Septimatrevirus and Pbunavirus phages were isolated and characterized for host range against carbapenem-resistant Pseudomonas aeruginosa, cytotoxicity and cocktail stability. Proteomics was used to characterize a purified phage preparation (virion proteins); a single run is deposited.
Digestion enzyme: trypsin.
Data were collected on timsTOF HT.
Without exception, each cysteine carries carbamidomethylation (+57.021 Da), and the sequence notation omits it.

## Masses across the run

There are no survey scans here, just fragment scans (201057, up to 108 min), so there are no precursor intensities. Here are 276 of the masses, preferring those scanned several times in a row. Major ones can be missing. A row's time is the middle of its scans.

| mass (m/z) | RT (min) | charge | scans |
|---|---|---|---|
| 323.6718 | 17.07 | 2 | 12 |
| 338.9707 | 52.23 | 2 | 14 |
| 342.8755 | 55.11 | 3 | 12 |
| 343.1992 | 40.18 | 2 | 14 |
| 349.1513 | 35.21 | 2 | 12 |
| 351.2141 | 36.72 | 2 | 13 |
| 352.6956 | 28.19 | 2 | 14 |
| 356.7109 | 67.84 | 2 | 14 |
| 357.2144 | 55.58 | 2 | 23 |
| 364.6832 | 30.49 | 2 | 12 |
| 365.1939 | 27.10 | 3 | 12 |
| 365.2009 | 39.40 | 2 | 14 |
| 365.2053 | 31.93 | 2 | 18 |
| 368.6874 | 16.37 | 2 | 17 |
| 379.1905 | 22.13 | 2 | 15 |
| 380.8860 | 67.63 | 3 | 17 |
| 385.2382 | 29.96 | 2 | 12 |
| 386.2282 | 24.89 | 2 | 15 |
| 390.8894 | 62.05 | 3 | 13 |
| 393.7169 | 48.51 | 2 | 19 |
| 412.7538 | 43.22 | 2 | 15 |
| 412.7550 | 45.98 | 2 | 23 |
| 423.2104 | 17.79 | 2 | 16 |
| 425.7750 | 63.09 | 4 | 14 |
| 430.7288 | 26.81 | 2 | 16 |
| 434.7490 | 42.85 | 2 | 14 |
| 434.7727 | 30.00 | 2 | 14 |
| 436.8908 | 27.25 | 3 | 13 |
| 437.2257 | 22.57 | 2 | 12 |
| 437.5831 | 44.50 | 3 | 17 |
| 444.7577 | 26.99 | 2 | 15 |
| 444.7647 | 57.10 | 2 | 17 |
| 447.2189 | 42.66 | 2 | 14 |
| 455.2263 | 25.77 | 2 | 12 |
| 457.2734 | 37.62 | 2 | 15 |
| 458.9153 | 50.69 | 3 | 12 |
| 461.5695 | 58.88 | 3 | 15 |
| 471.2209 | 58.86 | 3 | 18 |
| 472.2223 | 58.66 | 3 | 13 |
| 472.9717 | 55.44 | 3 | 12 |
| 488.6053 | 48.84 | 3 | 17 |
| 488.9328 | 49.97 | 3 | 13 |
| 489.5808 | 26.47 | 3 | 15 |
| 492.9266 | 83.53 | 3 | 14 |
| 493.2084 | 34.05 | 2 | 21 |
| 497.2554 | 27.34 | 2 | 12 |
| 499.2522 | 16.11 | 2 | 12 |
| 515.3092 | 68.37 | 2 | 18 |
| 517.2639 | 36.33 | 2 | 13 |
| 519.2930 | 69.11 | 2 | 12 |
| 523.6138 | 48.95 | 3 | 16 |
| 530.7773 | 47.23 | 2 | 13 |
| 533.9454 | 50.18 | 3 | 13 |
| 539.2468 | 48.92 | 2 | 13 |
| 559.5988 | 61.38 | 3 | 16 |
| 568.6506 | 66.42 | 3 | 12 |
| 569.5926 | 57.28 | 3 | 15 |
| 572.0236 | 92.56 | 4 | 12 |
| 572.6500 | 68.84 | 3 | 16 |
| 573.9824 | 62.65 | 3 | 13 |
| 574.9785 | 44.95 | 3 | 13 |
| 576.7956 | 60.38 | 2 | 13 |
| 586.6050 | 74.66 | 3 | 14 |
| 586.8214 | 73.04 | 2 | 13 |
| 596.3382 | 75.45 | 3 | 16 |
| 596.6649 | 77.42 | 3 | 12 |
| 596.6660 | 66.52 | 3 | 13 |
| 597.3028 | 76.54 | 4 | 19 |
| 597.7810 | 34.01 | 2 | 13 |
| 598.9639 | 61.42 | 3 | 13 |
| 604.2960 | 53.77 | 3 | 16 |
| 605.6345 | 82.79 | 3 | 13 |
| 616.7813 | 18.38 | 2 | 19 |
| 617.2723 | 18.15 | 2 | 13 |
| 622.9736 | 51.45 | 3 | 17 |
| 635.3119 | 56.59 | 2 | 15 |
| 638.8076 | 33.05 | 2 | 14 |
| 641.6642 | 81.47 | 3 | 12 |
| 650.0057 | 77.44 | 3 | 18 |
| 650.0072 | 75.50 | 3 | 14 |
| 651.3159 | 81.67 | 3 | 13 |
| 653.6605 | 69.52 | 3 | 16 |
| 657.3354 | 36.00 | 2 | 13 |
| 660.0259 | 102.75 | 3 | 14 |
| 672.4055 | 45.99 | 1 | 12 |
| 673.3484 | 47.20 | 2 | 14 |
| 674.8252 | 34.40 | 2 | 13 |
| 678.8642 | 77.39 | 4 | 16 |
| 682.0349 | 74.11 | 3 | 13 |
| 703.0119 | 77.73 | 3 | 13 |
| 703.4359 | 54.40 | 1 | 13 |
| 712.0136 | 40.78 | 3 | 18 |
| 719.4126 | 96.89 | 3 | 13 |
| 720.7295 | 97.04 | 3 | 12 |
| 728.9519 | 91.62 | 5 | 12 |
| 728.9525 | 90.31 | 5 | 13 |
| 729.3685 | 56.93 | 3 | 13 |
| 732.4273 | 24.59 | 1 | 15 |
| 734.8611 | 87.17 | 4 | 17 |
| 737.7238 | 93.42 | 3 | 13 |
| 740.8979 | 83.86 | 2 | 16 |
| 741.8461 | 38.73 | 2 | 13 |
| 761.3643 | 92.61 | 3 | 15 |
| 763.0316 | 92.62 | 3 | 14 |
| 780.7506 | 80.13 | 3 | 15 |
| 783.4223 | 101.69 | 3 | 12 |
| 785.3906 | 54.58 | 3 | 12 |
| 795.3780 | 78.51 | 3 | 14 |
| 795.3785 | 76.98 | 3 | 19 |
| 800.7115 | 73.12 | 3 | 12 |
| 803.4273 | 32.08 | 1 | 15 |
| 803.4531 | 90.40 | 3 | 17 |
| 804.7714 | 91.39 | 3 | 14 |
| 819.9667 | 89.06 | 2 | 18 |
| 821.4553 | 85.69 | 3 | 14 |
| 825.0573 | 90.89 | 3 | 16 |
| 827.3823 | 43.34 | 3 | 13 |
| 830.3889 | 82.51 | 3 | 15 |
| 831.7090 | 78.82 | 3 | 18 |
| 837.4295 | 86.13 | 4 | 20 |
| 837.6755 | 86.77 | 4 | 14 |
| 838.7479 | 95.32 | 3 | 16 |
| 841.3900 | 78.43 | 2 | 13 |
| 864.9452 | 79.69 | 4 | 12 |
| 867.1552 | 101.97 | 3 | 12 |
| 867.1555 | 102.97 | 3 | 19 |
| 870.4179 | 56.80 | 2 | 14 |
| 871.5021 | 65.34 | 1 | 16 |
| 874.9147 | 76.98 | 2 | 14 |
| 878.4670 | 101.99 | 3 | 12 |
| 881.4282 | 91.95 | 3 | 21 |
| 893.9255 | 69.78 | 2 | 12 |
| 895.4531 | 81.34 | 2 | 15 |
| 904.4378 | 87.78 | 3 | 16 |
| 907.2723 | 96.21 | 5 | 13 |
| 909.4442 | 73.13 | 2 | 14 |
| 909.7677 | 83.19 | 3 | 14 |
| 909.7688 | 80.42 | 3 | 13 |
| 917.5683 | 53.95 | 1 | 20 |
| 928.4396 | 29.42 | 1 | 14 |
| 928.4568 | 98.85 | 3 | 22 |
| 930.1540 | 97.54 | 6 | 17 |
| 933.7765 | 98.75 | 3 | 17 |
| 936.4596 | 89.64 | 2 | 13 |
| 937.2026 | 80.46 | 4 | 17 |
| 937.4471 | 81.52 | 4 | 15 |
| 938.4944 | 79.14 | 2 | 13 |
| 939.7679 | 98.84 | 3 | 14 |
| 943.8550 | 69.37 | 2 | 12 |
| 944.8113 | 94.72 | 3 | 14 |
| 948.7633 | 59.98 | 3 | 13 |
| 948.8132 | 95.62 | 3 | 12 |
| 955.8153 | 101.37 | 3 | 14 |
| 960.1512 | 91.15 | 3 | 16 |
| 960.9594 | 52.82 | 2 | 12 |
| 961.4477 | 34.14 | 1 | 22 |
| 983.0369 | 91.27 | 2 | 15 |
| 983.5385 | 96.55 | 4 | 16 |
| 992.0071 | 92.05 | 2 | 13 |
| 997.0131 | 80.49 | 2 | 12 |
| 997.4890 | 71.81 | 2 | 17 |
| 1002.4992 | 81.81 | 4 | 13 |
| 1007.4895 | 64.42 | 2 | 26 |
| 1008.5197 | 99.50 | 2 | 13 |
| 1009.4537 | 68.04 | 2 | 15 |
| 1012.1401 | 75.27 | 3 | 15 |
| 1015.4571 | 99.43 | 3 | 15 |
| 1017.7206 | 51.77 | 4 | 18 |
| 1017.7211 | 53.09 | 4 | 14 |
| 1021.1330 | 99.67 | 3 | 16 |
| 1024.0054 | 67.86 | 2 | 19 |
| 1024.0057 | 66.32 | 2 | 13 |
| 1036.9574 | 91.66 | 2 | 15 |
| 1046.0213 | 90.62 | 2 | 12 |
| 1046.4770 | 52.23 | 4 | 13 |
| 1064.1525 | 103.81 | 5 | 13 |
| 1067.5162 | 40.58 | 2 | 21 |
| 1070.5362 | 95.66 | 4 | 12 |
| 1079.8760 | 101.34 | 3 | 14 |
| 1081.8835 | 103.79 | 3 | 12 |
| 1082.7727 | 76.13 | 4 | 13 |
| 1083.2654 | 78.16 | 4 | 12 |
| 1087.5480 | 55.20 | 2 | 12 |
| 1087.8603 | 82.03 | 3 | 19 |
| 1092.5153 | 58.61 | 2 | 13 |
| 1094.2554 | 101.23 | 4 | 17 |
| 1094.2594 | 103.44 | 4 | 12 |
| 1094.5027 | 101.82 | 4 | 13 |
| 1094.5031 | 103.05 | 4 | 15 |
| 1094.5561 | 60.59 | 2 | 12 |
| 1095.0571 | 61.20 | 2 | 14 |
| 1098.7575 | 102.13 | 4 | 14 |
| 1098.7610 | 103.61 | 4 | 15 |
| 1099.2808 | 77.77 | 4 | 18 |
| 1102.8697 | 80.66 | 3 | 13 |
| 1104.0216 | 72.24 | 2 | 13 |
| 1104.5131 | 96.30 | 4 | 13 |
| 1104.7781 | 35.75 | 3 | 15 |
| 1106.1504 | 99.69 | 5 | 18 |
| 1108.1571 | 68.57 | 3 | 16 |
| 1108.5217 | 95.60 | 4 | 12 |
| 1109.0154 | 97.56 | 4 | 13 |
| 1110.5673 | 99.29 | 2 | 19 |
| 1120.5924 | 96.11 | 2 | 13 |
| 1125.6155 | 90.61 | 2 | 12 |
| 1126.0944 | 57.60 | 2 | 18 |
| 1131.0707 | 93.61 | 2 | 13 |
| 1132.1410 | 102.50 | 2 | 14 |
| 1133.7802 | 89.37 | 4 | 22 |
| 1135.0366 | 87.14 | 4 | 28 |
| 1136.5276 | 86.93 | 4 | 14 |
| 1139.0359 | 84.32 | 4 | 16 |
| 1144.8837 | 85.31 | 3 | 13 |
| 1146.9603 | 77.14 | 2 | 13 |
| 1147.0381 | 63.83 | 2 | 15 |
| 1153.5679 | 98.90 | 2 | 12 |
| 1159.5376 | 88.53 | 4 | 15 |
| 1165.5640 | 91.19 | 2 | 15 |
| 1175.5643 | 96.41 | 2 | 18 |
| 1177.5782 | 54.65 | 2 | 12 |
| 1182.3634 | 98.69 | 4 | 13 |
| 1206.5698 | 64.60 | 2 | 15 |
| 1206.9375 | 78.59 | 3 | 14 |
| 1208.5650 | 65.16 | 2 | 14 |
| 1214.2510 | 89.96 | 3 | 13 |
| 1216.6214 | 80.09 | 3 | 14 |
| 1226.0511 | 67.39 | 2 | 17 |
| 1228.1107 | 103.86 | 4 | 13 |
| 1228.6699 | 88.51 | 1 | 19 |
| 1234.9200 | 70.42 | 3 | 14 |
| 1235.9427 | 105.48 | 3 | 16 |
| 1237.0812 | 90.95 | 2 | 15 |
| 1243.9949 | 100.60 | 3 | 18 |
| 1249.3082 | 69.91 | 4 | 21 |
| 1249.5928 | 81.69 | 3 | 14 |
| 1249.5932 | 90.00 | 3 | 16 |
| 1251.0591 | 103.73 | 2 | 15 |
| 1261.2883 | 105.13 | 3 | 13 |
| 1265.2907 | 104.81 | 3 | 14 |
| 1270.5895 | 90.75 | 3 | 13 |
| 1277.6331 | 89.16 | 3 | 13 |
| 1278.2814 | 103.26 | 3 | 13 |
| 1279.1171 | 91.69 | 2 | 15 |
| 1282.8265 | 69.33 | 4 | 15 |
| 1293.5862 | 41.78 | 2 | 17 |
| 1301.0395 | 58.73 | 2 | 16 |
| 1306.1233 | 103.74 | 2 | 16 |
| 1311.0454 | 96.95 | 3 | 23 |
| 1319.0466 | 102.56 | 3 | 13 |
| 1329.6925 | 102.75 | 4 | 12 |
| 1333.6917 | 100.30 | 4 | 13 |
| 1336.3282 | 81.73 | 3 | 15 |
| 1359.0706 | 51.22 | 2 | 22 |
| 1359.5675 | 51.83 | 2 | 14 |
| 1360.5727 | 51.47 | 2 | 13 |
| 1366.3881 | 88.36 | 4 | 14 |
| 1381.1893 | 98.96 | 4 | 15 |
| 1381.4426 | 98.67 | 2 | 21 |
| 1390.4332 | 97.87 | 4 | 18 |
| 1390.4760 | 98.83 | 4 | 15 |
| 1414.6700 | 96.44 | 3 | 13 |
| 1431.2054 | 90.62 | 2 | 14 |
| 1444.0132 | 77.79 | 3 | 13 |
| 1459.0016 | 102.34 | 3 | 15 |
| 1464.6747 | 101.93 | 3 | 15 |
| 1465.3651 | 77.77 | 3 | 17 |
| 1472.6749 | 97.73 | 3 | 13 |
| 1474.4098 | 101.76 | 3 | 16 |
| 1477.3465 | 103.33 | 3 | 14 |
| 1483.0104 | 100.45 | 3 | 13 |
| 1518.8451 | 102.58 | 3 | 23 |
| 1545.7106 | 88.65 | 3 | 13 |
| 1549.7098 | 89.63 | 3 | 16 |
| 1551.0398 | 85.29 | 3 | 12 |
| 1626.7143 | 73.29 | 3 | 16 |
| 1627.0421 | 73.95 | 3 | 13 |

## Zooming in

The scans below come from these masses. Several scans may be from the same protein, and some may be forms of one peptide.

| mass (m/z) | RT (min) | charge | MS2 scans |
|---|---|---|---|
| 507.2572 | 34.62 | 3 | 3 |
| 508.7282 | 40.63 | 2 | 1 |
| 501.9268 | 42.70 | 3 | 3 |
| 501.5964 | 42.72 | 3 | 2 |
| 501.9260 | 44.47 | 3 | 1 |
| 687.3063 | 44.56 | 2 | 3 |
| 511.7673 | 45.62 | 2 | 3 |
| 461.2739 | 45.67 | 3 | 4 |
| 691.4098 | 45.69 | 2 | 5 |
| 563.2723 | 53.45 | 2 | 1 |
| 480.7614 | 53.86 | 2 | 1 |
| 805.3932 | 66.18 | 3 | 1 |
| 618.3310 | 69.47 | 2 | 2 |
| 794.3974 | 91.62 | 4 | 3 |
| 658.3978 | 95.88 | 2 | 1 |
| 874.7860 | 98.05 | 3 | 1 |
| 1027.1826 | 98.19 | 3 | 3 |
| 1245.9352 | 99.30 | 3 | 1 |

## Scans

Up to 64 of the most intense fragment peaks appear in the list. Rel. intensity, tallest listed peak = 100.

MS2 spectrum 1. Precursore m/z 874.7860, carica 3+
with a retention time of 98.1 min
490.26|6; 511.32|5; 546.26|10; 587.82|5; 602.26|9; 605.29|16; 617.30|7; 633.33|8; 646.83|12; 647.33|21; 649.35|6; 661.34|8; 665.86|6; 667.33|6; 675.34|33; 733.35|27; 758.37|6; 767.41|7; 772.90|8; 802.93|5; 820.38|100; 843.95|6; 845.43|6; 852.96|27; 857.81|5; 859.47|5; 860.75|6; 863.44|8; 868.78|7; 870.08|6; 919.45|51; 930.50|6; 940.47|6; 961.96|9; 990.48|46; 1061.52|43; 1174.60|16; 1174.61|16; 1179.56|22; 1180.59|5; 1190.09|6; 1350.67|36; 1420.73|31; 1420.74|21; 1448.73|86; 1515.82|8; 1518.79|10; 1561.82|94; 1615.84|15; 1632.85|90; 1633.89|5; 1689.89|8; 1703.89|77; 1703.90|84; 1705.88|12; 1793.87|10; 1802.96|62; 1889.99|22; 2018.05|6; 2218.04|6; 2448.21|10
ID: AHQQLADWSAALGVLAAVSQDDTVR (0.99)
Ion assignments: {"y4+": 490.26, "y5+": 605.29, "b12++": 646.83, "b6+": 649.35, "y13++": 665.86, "b13++": 675.34, "y6+": 733.35, "b15-NH3++": 772.90, "y7+": 820.38, "b17-NH3++": 843.95, "precursor-H2O+++": 868.78, "y8+": 919.45, "y9+": 990.48, "y10+": 1061.52, "y11+": 1174.60, "b11+": 1179.56, "a14+": 1420.74, "b14+": 1448.73, "b15+": 1561.82, "b16-NH3+": 1615.84, "b16+": 1632.85, "b17+": 1703.89, "b18+": 1802.96, "b19+": 1889.99, "b20+": 2018.05, "b24+": 2448.21}

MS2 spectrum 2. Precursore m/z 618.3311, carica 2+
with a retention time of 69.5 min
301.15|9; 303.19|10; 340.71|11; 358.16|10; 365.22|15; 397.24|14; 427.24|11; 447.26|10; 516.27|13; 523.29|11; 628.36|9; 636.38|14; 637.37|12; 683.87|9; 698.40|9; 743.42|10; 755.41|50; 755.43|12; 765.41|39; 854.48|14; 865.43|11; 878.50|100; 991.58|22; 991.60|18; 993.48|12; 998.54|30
ID: DEILELYVNK (0.99)
Ion assignments: {"b3+": 358.16, "y4+": 523.29, "y5+": 636.38, "y6+": 765.41, "y7+": 878.50, "y8+": 991.58}

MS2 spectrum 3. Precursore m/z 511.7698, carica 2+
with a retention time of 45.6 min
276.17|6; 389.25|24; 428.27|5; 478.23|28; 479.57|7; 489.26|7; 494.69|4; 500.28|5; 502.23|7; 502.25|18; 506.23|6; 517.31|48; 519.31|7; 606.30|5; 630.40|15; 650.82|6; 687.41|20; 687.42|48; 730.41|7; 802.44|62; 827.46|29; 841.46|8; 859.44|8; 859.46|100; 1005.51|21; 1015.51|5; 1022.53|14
ID: unknown

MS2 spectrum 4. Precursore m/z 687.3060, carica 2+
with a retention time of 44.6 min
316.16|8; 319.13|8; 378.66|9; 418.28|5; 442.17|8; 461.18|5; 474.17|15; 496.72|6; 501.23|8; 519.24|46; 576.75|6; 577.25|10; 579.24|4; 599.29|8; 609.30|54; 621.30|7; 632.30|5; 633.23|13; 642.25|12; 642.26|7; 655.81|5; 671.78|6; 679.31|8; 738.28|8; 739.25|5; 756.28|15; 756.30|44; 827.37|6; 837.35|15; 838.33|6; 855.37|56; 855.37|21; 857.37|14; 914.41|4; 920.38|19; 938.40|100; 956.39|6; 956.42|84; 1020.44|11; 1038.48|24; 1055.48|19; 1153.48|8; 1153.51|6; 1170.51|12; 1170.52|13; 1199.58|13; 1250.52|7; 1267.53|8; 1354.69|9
ID: CPDTPANVTVDAN (0.99)
Ion assignments: {"y3+": 319.13, "b4+": 474.17, "y5-H2O+": 501.23, "y5+": 519.24, "b6+": 642.25, "b7-H2O+": 738.28, "b7+": 756.30, "a8+": 827.37, "b8-H2O+": 837.35, "b8-NH3+": 838.33, "b8+": 855.37, "b9-H2O+": 938.40, "b9+": 956.42, "b10+": 1055.48, "b11-NH3+": 1153.48, "b11+": 1170.51}

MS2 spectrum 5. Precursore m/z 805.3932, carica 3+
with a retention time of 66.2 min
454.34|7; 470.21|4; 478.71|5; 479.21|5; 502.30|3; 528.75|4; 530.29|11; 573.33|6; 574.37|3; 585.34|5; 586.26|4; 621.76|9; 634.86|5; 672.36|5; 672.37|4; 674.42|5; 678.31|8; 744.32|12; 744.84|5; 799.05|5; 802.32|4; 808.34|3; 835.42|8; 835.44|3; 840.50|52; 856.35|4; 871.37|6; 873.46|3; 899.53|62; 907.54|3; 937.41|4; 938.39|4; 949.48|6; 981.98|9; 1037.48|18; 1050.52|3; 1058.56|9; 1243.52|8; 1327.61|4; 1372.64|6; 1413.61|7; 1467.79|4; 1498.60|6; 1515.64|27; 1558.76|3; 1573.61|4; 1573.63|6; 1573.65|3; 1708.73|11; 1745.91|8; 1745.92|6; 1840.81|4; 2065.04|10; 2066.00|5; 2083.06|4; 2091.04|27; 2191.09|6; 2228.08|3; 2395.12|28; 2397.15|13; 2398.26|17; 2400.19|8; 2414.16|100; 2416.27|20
ID: WYDEAHPSAGQLCPQTTALLR (0.90)
Ion assignments: {"y9++": 530.29, "b11++": 621.76, "y6+": 674.42, "b12++": 678.31, "b6+": 802.32, "y8+": 899.53, "b13-NH3+": 1498.60, "b13+": 1515.64, "y19+": 2065.04, "y20+": 2228.08, "precursor+": 2414.16}

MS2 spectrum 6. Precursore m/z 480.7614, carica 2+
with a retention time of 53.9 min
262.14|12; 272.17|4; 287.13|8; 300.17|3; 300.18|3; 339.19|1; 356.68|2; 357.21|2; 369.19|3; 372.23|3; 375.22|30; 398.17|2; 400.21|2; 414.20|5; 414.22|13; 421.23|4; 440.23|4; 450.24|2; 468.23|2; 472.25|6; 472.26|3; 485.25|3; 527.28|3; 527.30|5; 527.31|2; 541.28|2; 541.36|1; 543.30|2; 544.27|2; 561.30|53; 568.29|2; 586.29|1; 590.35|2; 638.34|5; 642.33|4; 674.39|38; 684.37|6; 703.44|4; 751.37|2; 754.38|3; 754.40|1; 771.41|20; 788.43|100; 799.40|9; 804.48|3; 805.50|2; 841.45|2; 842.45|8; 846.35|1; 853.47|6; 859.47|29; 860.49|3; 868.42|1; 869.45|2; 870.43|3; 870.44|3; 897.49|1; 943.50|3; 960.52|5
ID: TANLWLDK (0.99)
Ion assignments: {"y2+": 262.14, "int LW-CO": 272.17, "b3+": 287.13, "int LW": 300.17, "y3-H2O+": 357.21, "a4+": 372.23, "y3+": 375.22, "b4+": 400.21, "int NLW": 414.22, "y7-H2O++": 421.23, "precursor-NH3++": 472.25, "int ANLW": 485.25, "int NLWL": 527.30, "y4-H2O+": 543.30, "y4-NH3+": 544.27, "y4+": 561.30, "b5-H2O+": 568.29, "b5+": 586.29, "y5+": 674.39, "y6-NH3+": 771.41, "y6+": 788.43, "y7-H2O+": 841.45, "y7-NH3+": 842.45, "y7+": 859.47, "precursor+": 960.52}

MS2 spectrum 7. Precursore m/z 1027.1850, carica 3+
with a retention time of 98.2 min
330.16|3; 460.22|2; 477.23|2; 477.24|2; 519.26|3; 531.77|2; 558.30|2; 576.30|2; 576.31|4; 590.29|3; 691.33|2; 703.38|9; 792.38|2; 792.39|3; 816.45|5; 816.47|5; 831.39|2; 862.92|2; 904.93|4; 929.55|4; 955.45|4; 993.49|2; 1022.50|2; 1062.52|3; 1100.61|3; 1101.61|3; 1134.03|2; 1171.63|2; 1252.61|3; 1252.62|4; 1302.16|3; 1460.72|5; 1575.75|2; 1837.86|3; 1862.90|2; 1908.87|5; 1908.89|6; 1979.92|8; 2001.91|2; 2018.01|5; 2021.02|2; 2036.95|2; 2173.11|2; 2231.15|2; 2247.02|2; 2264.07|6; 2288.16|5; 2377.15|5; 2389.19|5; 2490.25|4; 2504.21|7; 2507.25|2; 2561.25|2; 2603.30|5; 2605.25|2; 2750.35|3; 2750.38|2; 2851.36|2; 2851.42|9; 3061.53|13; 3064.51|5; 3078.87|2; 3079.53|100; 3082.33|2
ID: VETFVDTGGRPLGMDFDAAGNLILADAWK (0.99)
Ion assignments: {"b3+": 330.16, "b4+": 477.24, "y4+": 519.26, "b10++": 531.77, "b5-H2O+": 558.30, "b5+": 576.31, "y5+": 590.29, "b6+": 691.33, "y6+": 703.38, "b7+": 792.38, "y7+": 816.47, "b8-H2O+": 831.39, "y8+": 929.55, "b10+": 1062.52, "y10+": 1100.61, "y10+ 13C": 1101.61, "y11+": 1171.63, "y24++": 1252.61, "y25++": 1302.16, "b14+": 1460.72, "b15+": 1575.75, "b17+": 1837.86, "b18+": 1908.89, "b19+": 1979.92, "y19+": 2018.01, "b20+": 2036.95, "y21+": 2231.15, "b22-NH3+": 2247.02, "b22+": 2264.07, "y22+": 2288.16, "b23+": 2377.15, "y23+": 2389.19, "b24+": 2490.25, "y24+": 2504.21, "b25+": 2561.25, "y25+": 2603.30, "y26+": 2750.35, "y27+": 2851.42, "precursor+": 3079.53}

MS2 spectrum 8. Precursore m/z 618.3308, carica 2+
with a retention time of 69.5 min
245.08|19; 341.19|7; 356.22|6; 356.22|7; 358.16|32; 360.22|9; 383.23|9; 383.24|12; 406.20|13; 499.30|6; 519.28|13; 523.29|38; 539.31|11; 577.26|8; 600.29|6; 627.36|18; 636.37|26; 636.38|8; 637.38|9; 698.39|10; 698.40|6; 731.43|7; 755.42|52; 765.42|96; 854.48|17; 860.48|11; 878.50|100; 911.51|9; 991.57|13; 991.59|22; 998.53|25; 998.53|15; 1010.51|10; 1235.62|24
Same precursor as scan 2 and at about the same time. Shared peaks include that scan's b3+, y4+, y5+, y6+, y7+ and y8+.
ID: DEILELYVNK (0.99)
Ion assignments: {"b2+": 245.08, "int EIL": 356.22, "b3+": 358.16, "y3+": 360.22, "int ELY": 406.20, "int LELY": 519.28, "y4+": 523.29, "b5+": 600.29, "y5+": 636.37, "y6+": 765.42, "y7-H2O+": 860.48, "y7+": 878.50, "y8+": 991.59}

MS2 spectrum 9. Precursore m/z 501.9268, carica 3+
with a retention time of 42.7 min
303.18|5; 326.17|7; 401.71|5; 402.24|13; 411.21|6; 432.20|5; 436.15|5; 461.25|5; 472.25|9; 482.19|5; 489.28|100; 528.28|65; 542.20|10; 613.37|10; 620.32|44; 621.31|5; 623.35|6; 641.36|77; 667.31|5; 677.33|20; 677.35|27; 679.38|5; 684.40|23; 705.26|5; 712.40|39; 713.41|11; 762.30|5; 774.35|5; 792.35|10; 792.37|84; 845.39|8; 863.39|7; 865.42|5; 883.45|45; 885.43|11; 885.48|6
ID: IREELAN(deam)GMSVQR (0.35) or other (0.65)
Ion assignments: {"y2+": 303.18, "y3+": 402.24, "y8++": 432.20, "y4-NH3+": 472.25, "y4+": 489.28, "b4+": 528.28, "a5+": 613.37, "y5+": 620.32, "b5-H2O+": 623.35, "b5+": 641.36, "y6+": 677.33, "b6+": 712.40, "y7-H2O+": 774.35, "y7+": 792.37, "y8-H2O+": 845.39, "y8+": 863.39}

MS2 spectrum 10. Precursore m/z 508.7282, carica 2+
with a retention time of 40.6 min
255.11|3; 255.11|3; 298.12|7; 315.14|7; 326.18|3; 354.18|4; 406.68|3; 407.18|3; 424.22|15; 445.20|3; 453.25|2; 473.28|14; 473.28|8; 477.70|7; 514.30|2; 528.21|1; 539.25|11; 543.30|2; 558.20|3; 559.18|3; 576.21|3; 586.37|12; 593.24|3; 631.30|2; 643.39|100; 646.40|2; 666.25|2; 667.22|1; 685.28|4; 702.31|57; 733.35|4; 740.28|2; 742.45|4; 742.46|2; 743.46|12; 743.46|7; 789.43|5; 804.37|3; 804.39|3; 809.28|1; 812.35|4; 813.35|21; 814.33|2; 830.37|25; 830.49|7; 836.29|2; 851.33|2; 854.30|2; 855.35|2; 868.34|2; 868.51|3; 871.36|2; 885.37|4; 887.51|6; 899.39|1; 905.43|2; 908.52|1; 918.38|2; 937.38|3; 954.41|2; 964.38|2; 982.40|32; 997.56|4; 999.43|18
ID: WQYDYNK (0.95)
Ion assignments: {"b2-NH3+": 298.12, "b2+": 315.14, "y6-H2O++": 406.68, "y3+": 424.22, "y4+": 539.25, "b4-NH3+": 576.21, "b4+": 593.24, "y5-NH3+": 685.28, "y5+": 702.31, "y6-H2O+": 812.35, "y6-NH3+": 813.35, "y6+": 830.37}

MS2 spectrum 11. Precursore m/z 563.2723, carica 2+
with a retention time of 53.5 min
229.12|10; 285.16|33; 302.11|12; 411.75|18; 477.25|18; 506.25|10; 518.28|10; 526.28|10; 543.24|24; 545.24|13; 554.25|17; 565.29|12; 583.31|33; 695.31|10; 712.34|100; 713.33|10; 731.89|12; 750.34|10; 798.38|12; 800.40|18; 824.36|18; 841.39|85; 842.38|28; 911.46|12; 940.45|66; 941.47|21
ID: NAVEEGGFFR (0.99)
Ion assignments: {"int VE": 229.12, "b3+": 285.16, "y9++": 506.25, "y4+": 526.28, "b5+": 543.24, "y5+": 583.31, "y6-NH3+": 695.31, "y6+": 712.34, "y7-NH3+": 824.36, "y7+": 841.39, "y8+": 940.45}

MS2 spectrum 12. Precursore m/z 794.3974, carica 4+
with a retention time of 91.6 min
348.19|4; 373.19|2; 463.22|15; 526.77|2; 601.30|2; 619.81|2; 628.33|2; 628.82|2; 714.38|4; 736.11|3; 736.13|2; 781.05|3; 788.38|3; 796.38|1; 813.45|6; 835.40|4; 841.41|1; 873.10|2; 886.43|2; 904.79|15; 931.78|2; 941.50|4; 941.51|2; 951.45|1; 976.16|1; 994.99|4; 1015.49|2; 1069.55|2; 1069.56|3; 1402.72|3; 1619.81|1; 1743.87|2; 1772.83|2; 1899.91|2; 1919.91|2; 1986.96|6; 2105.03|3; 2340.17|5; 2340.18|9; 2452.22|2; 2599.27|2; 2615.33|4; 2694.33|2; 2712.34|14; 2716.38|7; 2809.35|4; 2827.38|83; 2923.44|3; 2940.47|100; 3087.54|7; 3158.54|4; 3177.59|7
ID: SFLDPFQPQKPEETQFWQQVLDTTHK (0.99)
Ion assignments: {"b3+": 348.19, "int PFQ": 373.19, "b4+": 463.22, "y9-NH3++": 526.77, "y5+": 601.30, "y10-NH3++": 619.81, "y10++": 628.33, "y10++ 13C": 628.82, "y6+": 714.38, "y7+": 813.45, "b7+": 835.40, "y22+++": 904.79, "y8+": 941.50, "b16-H2O++": 951.45, "y9+": 1069.56, "y11+": 1402.72, "y14-NH3+": 1743.87, "b15+": 1772.83, "b16+": 1919.91, "y16+": 1986.96, "y19+": 2340.17, "y21+": 2615.33, "y22-H2O+": 2694.33, "y22+": 2712.34, "y23-H2O+": 2809.35, "y23+": 2827.38, "y24-NH3+": 2923.44, "y24+": 2940.47, "y25+": 3087.54}

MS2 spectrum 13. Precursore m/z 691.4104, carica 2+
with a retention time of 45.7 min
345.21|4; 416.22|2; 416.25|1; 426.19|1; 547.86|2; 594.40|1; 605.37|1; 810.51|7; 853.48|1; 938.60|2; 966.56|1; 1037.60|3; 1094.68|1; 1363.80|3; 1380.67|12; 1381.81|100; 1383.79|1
ID: TADGVKPALIAPTK (0.99)
Ion assignments: {"y3+": 345.21, "y4+": 416.25, "b5-H2O+": 426.19, "y11++": 547.86, "y12++": 605.37, "y8+": 810.51, "b9+": 853.48, "y9+": 938.60, "b10+": 966.56, "b11+": 1037.60, "y11+": 1094.68, "precursor+": 1381.81}

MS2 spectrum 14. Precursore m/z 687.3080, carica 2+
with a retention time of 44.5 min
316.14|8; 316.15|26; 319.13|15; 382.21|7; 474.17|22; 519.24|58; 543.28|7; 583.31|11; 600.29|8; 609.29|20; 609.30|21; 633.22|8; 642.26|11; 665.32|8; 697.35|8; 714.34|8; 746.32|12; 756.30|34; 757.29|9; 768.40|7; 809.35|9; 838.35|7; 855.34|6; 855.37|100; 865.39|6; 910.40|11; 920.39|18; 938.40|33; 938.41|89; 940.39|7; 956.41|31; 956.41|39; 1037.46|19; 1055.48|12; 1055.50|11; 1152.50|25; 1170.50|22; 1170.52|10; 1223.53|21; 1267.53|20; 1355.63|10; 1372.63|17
The same precursor as scan 4 and at about the same time. Shared peaks include scan 4's b6+, b7+, b8+, b9+, b10+, b11+, y3+ and y5+.
ID: CPDTPANVTVDAN (0.98)
Ion assignments: {"int TVD": 316.15, "y3+": 319.13, "int PANV": 382.21, "b4+": 474.17, "y5+": 519.24, "b6+": 642.26, "y7-H2O+": 714.34, "b7+": 756.30, "b8-NH3+": 838.35, "b8+": 855.37, "b9-H2O+": 938.41, "b9+": 956.41, "b10-H2O+": 1037.46, "b10+": 1055.48, "b11-H2O+": 1152.50, "b11+": 1170.50, "b12-H2O+": 1223.53}

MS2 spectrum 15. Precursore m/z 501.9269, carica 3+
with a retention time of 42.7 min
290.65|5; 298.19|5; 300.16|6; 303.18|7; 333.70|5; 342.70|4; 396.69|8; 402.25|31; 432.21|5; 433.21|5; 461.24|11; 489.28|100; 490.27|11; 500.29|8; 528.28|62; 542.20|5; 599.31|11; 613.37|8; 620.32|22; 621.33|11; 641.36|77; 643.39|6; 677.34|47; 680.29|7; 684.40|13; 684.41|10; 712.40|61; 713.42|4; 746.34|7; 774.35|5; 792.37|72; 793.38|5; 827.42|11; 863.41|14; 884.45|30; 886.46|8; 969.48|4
ID: IREELAN(deam)GMSVQR (0.99)
Ion assignments: {"y2+": 303.18, "y7++": 396.69, "y3+": 402.25, "y8++": 432.21, "y4+": 489.28, "a4+": 500.29, "b4+": 528.28, "y5+": 620.32, "b5+": 641.36, "y6+": 677.34, "a6+": 684.40, "b6+": 712.40, "y7-H2O+": 774.35, "y7+": 792.37, "b7+": 827.42, "y8+": 863.41, "b8+": 884.45}

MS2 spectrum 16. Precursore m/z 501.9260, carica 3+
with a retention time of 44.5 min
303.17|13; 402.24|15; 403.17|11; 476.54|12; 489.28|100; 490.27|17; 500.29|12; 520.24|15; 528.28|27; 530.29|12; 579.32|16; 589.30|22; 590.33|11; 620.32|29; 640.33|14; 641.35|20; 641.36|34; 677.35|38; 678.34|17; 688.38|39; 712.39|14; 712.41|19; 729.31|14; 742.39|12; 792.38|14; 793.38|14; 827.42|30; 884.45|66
The same precursor as scan 15, but 2 min later. The peaks in common include that scan's b6+, b7+, b8+, y3+, y4+, y5+, y6+ and y7+.
ID: IREELAN(deam)GMSVQR (0.99)
Ion assignments: {"y3+": 402.24, "y4+": 489.28, "b4+": 528.28, "y5+": 620.32, "b5+": 641.36, "y6+": 677.35, "b6+": 712.39, "y7+": 792.38, "b7+": 827.42, "b8+": 884.45}

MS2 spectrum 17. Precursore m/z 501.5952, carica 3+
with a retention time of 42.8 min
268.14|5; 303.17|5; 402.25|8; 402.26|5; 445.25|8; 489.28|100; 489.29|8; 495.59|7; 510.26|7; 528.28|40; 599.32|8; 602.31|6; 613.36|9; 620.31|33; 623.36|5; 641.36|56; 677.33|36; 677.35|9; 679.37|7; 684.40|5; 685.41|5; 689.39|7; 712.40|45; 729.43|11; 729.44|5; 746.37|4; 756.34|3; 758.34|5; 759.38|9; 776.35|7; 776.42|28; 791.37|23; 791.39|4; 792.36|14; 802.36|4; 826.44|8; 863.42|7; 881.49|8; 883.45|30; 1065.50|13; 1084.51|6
Compared with scan 16, this peptide measures about 0.99 Da lighter. Recurring here: scan 16's b4+, b5+, b6+, y3+, y4+, y5+ and y6+. Shifted by that mass: that scan's b7+ to 826.44, b8+ to 883.45, y7+ to 791.37.
ID: IREELANGMSVQR (0.99)
Ion assignments: {"y2+": 303.17, "y3+": 402.25, "y4+": 489.28, "precursor-H2O+++": 495.59, "b4-H2O+": 510.26, "b4+": 528.28, "y5-H2O+": 602.31, "y5+": 620.31, "b5-H2O+": 623.36, "b5+": 641.36, "y6+": 677.33, "b6+": 712.40, "y7+": 791.37, "b7+": 826.44, "b8+": 883.45, "b10-NH3+": 1084.51}

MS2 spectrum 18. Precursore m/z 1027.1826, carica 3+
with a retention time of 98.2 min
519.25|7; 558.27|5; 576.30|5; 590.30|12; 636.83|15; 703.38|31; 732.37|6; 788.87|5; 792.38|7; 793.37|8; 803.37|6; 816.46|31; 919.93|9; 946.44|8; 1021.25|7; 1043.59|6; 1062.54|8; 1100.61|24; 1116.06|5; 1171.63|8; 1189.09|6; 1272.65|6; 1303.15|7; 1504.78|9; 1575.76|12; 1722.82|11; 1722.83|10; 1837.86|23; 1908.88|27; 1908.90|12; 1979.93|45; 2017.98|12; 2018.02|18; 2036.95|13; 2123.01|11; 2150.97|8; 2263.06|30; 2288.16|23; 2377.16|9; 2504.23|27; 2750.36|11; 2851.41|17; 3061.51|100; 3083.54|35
The same precursor as scan 7 and at about the same time. Shared peaks include that scan's y7+, y10+, y11+, y19+, y22+, y24+, y26+ and y27+.
ID: VETFVDTGGRPLGMDFDAAGNLILADAWK (0.99)
Ion assignments: {"y4+": 519.25, "b5+": 576.30, "y5+": 590.30, "b12++": 636.83, "y6+": 703.38, "b7+": 792.38, "y7+": 816.46, "b18-NH3++": 946.44, "y9+": 1043.59, "b10+": 1062.54, "y10+": 1100.61, "y21++": 1116.06, "y11+": 1171.63, "b23++": 1189.09, "b12+": 1272.65, "y14+": 1504.78, "b15+": 1575.76, "b16+": 1722.82, "b17+": 1837.86, "b18+": 1908.88, "b19+": 1979.93, "y19+": 2018.02, "b20+": 2036.95, "b21+": 2150.97, "y22+": 2288.16, "b23+": 2377.16, "y24+": 2504.23, "y26+": 2750.36, "y27+": 2851.41}

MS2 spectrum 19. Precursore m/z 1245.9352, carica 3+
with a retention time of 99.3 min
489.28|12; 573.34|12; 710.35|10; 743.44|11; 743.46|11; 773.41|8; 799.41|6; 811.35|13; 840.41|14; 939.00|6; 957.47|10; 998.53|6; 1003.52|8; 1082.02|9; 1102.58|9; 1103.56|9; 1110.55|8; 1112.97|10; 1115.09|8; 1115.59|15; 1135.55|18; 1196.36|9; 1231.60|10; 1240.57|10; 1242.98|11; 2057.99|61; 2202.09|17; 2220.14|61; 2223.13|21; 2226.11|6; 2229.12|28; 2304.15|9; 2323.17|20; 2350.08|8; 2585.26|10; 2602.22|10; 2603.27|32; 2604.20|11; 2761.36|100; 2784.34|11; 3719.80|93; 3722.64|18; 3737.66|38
ID: no confident match

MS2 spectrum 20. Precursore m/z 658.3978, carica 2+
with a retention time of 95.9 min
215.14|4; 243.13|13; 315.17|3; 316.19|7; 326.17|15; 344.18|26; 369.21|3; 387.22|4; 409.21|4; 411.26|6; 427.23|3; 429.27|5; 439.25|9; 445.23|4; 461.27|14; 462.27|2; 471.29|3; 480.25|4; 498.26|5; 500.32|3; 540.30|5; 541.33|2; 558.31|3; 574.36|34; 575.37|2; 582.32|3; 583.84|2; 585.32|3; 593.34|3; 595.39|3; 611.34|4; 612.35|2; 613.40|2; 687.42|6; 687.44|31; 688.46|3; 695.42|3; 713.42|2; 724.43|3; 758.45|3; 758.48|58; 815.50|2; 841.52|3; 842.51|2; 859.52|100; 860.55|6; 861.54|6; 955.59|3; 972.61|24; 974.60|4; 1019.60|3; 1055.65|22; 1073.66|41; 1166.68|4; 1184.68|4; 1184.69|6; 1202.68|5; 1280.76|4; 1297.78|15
ID: LETLTAILNSLK (0.99)
Ion assignments: {"a2+": 215.14, "b2+": 243.13, "int LNS": 315.17, "a3+": 316.19, "b3-H2O+": 326.17, "b3+": 344.18, "int TLTA": 387.22, "b4-H2O+": 439.25, "int ETLT": 445.23, "y4+": 461.27, "b5-H2O+": 540.30, "b5+": 558.31, "y5+": 574.36, "y11-NH3++": 593.34, "b6-H2O+": 611.34, "y6+": 687.44, "b7-H2O+": 724.43, "y7+": 758.48, "y8-H2O+": 841.52, "y8-NH3+": 842.51, "y8+": 859.52, "y9-NH3+": 955.59, "y9+": 972.61, "y10-H2O+": 1055.65, "y10+": 1073.66, "y11-H2O+": 1184.69, "y11+": 1202.68}

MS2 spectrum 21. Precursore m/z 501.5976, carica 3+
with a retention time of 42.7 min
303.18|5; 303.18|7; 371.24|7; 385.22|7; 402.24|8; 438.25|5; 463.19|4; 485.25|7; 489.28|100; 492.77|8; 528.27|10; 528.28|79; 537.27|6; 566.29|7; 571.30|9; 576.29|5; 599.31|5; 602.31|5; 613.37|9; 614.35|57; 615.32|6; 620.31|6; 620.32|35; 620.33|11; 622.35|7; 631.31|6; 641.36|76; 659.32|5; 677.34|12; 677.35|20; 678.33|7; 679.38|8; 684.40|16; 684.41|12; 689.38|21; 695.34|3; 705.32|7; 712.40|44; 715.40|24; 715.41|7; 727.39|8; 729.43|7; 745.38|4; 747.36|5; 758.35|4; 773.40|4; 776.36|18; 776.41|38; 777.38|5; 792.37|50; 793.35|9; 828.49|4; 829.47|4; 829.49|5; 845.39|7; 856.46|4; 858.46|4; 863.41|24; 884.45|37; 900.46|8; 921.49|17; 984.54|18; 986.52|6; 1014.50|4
Same precursor as scan 17 and at about the same time. Shared peaks include that scan's b4+, b5+, b6+, y2+, y3+, y4+, y5+ and y6+.
ID: IREELANGMSVQR (0.99)
Ion assignments: {"y2+": 303.18, "a3+": 371.24, "y3-NH3+": 385.22, "y3+": 402.24, "y4+": 489.28, "b4+": 528.28, "y5-H2O+": 602.31, "y5+": 620.32, "b5+": 641.36, "y6-H2O+": 659.32, "y6+": 677.34, "a6+": 684.40, "y12++": 695.34, "b6+": 712.40, "y8-NH3+": 845.39, "b9+": 1014.50}

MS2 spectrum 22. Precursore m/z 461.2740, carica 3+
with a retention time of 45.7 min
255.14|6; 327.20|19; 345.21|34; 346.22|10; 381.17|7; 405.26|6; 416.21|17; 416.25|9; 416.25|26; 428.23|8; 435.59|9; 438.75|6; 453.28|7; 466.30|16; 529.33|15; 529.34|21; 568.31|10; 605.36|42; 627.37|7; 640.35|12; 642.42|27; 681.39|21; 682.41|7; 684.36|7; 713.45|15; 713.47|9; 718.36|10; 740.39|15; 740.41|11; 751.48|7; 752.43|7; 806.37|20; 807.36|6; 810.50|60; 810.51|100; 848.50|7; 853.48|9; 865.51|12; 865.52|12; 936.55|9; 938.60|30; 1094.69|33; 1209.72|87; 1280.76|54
The same neutral mass as scan 13, in a different charge state and at about the same time. Shared peaks include that scan's b9+, y3+, y4+, y8+, y9+, y11+ and y12++.
ID: TADGVKPALIAPTK (0.99)
Ion assignments: {"y3-H2O+": 327.20, "y3+": 345.21, "y4+": 416.25, "int PALIA": 466.30, "y5+": 529.34, "y12++": 605.36, "y6+": 642.42, "y7+": 713.45, "b8+": 740.39, "y8+": 810.51, "b9+": 853.48, "y9+": 938.60, "y11+": 1094.69, "y12+": 1209.72, "y13+": 1280.76}

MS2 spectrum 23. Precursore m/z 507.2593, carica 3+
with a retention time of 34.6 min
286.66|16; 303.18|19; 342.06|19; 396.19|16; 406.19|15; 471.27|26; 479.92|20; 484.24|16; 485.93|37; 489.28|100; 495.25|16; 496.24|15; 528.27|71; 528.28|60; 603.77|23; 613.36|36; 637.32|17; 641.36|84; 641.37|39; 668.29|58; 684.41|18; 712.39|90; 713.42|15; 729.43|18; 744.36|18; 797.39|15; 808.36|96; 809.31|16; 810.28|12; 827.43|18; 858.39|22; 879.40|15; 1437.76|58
Relative to scan 15, the neutral mass is about 16.00 Da heavier. Shared peaks include scan 15's b4+, b5+, b6+, b7+, y2+ and y4+. Moved by the same mass: scan 15's y7+ to 808.36, y8+ to 879.40.
ID: IREELAN(deam)GM(ox)SVQR (0.99)
Ion assignments: {"y2+": 303.18, "y4-H2O+": 471.27, "precursor-CH4SO+++": 485.93, "y4+": 489.28, "b4+": 528.27, "a5+": 613.36, "b5+": 641.36, "a6+": 684.41, "b6+": 712.39, "y7-CH4SO+": 744.36, "y7+": 808.36, "b7+": 827.43, "y8+": 879.40}

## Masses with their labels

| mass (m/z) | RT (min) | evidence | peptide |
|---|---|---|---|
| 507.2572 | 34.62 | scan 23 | IREELAN(deam)GM(ox)SVQR |
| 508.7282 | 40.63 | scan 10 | WQYDYNK |
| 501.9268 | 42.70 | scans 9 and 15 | IREELAN(deam)GMSVQR |
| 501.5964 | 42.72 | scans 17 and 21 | IREELANGMSVQR |
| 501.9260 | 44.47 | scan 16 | IREELAN(deam)GMSVQR |
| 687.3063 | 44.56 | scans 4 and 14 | CPDTPANVTVDAN |
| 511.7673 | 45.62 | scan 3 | unknown |
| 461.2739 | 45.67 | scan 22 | TADGVKPALIAPTK |
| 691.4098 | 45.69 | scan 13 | TADGVKPALIAPTK |
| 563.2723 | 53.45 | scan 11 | NAVEEGGFFR |
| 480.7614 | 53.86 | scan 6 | TANLWLDK |
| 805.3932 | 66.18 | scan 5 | WYDEAHPSAGQLCPQTTALLR |
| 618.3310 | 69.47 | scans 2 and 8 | DEILELYVNK |
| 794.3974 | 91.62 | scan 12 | SFLDPFQPQKPEETQFWQQVLDTTHK |
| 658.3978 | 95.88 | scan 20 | LETLTAILNSLK |
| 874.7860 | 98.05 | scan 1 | AHQQLADWSAALGVLAAVSQDDTVR |
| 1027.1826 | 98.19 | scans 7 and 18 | VETFVDTGGRPLGMDFDAAGNLILADAWK |
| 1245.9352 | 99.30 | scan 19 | unknown |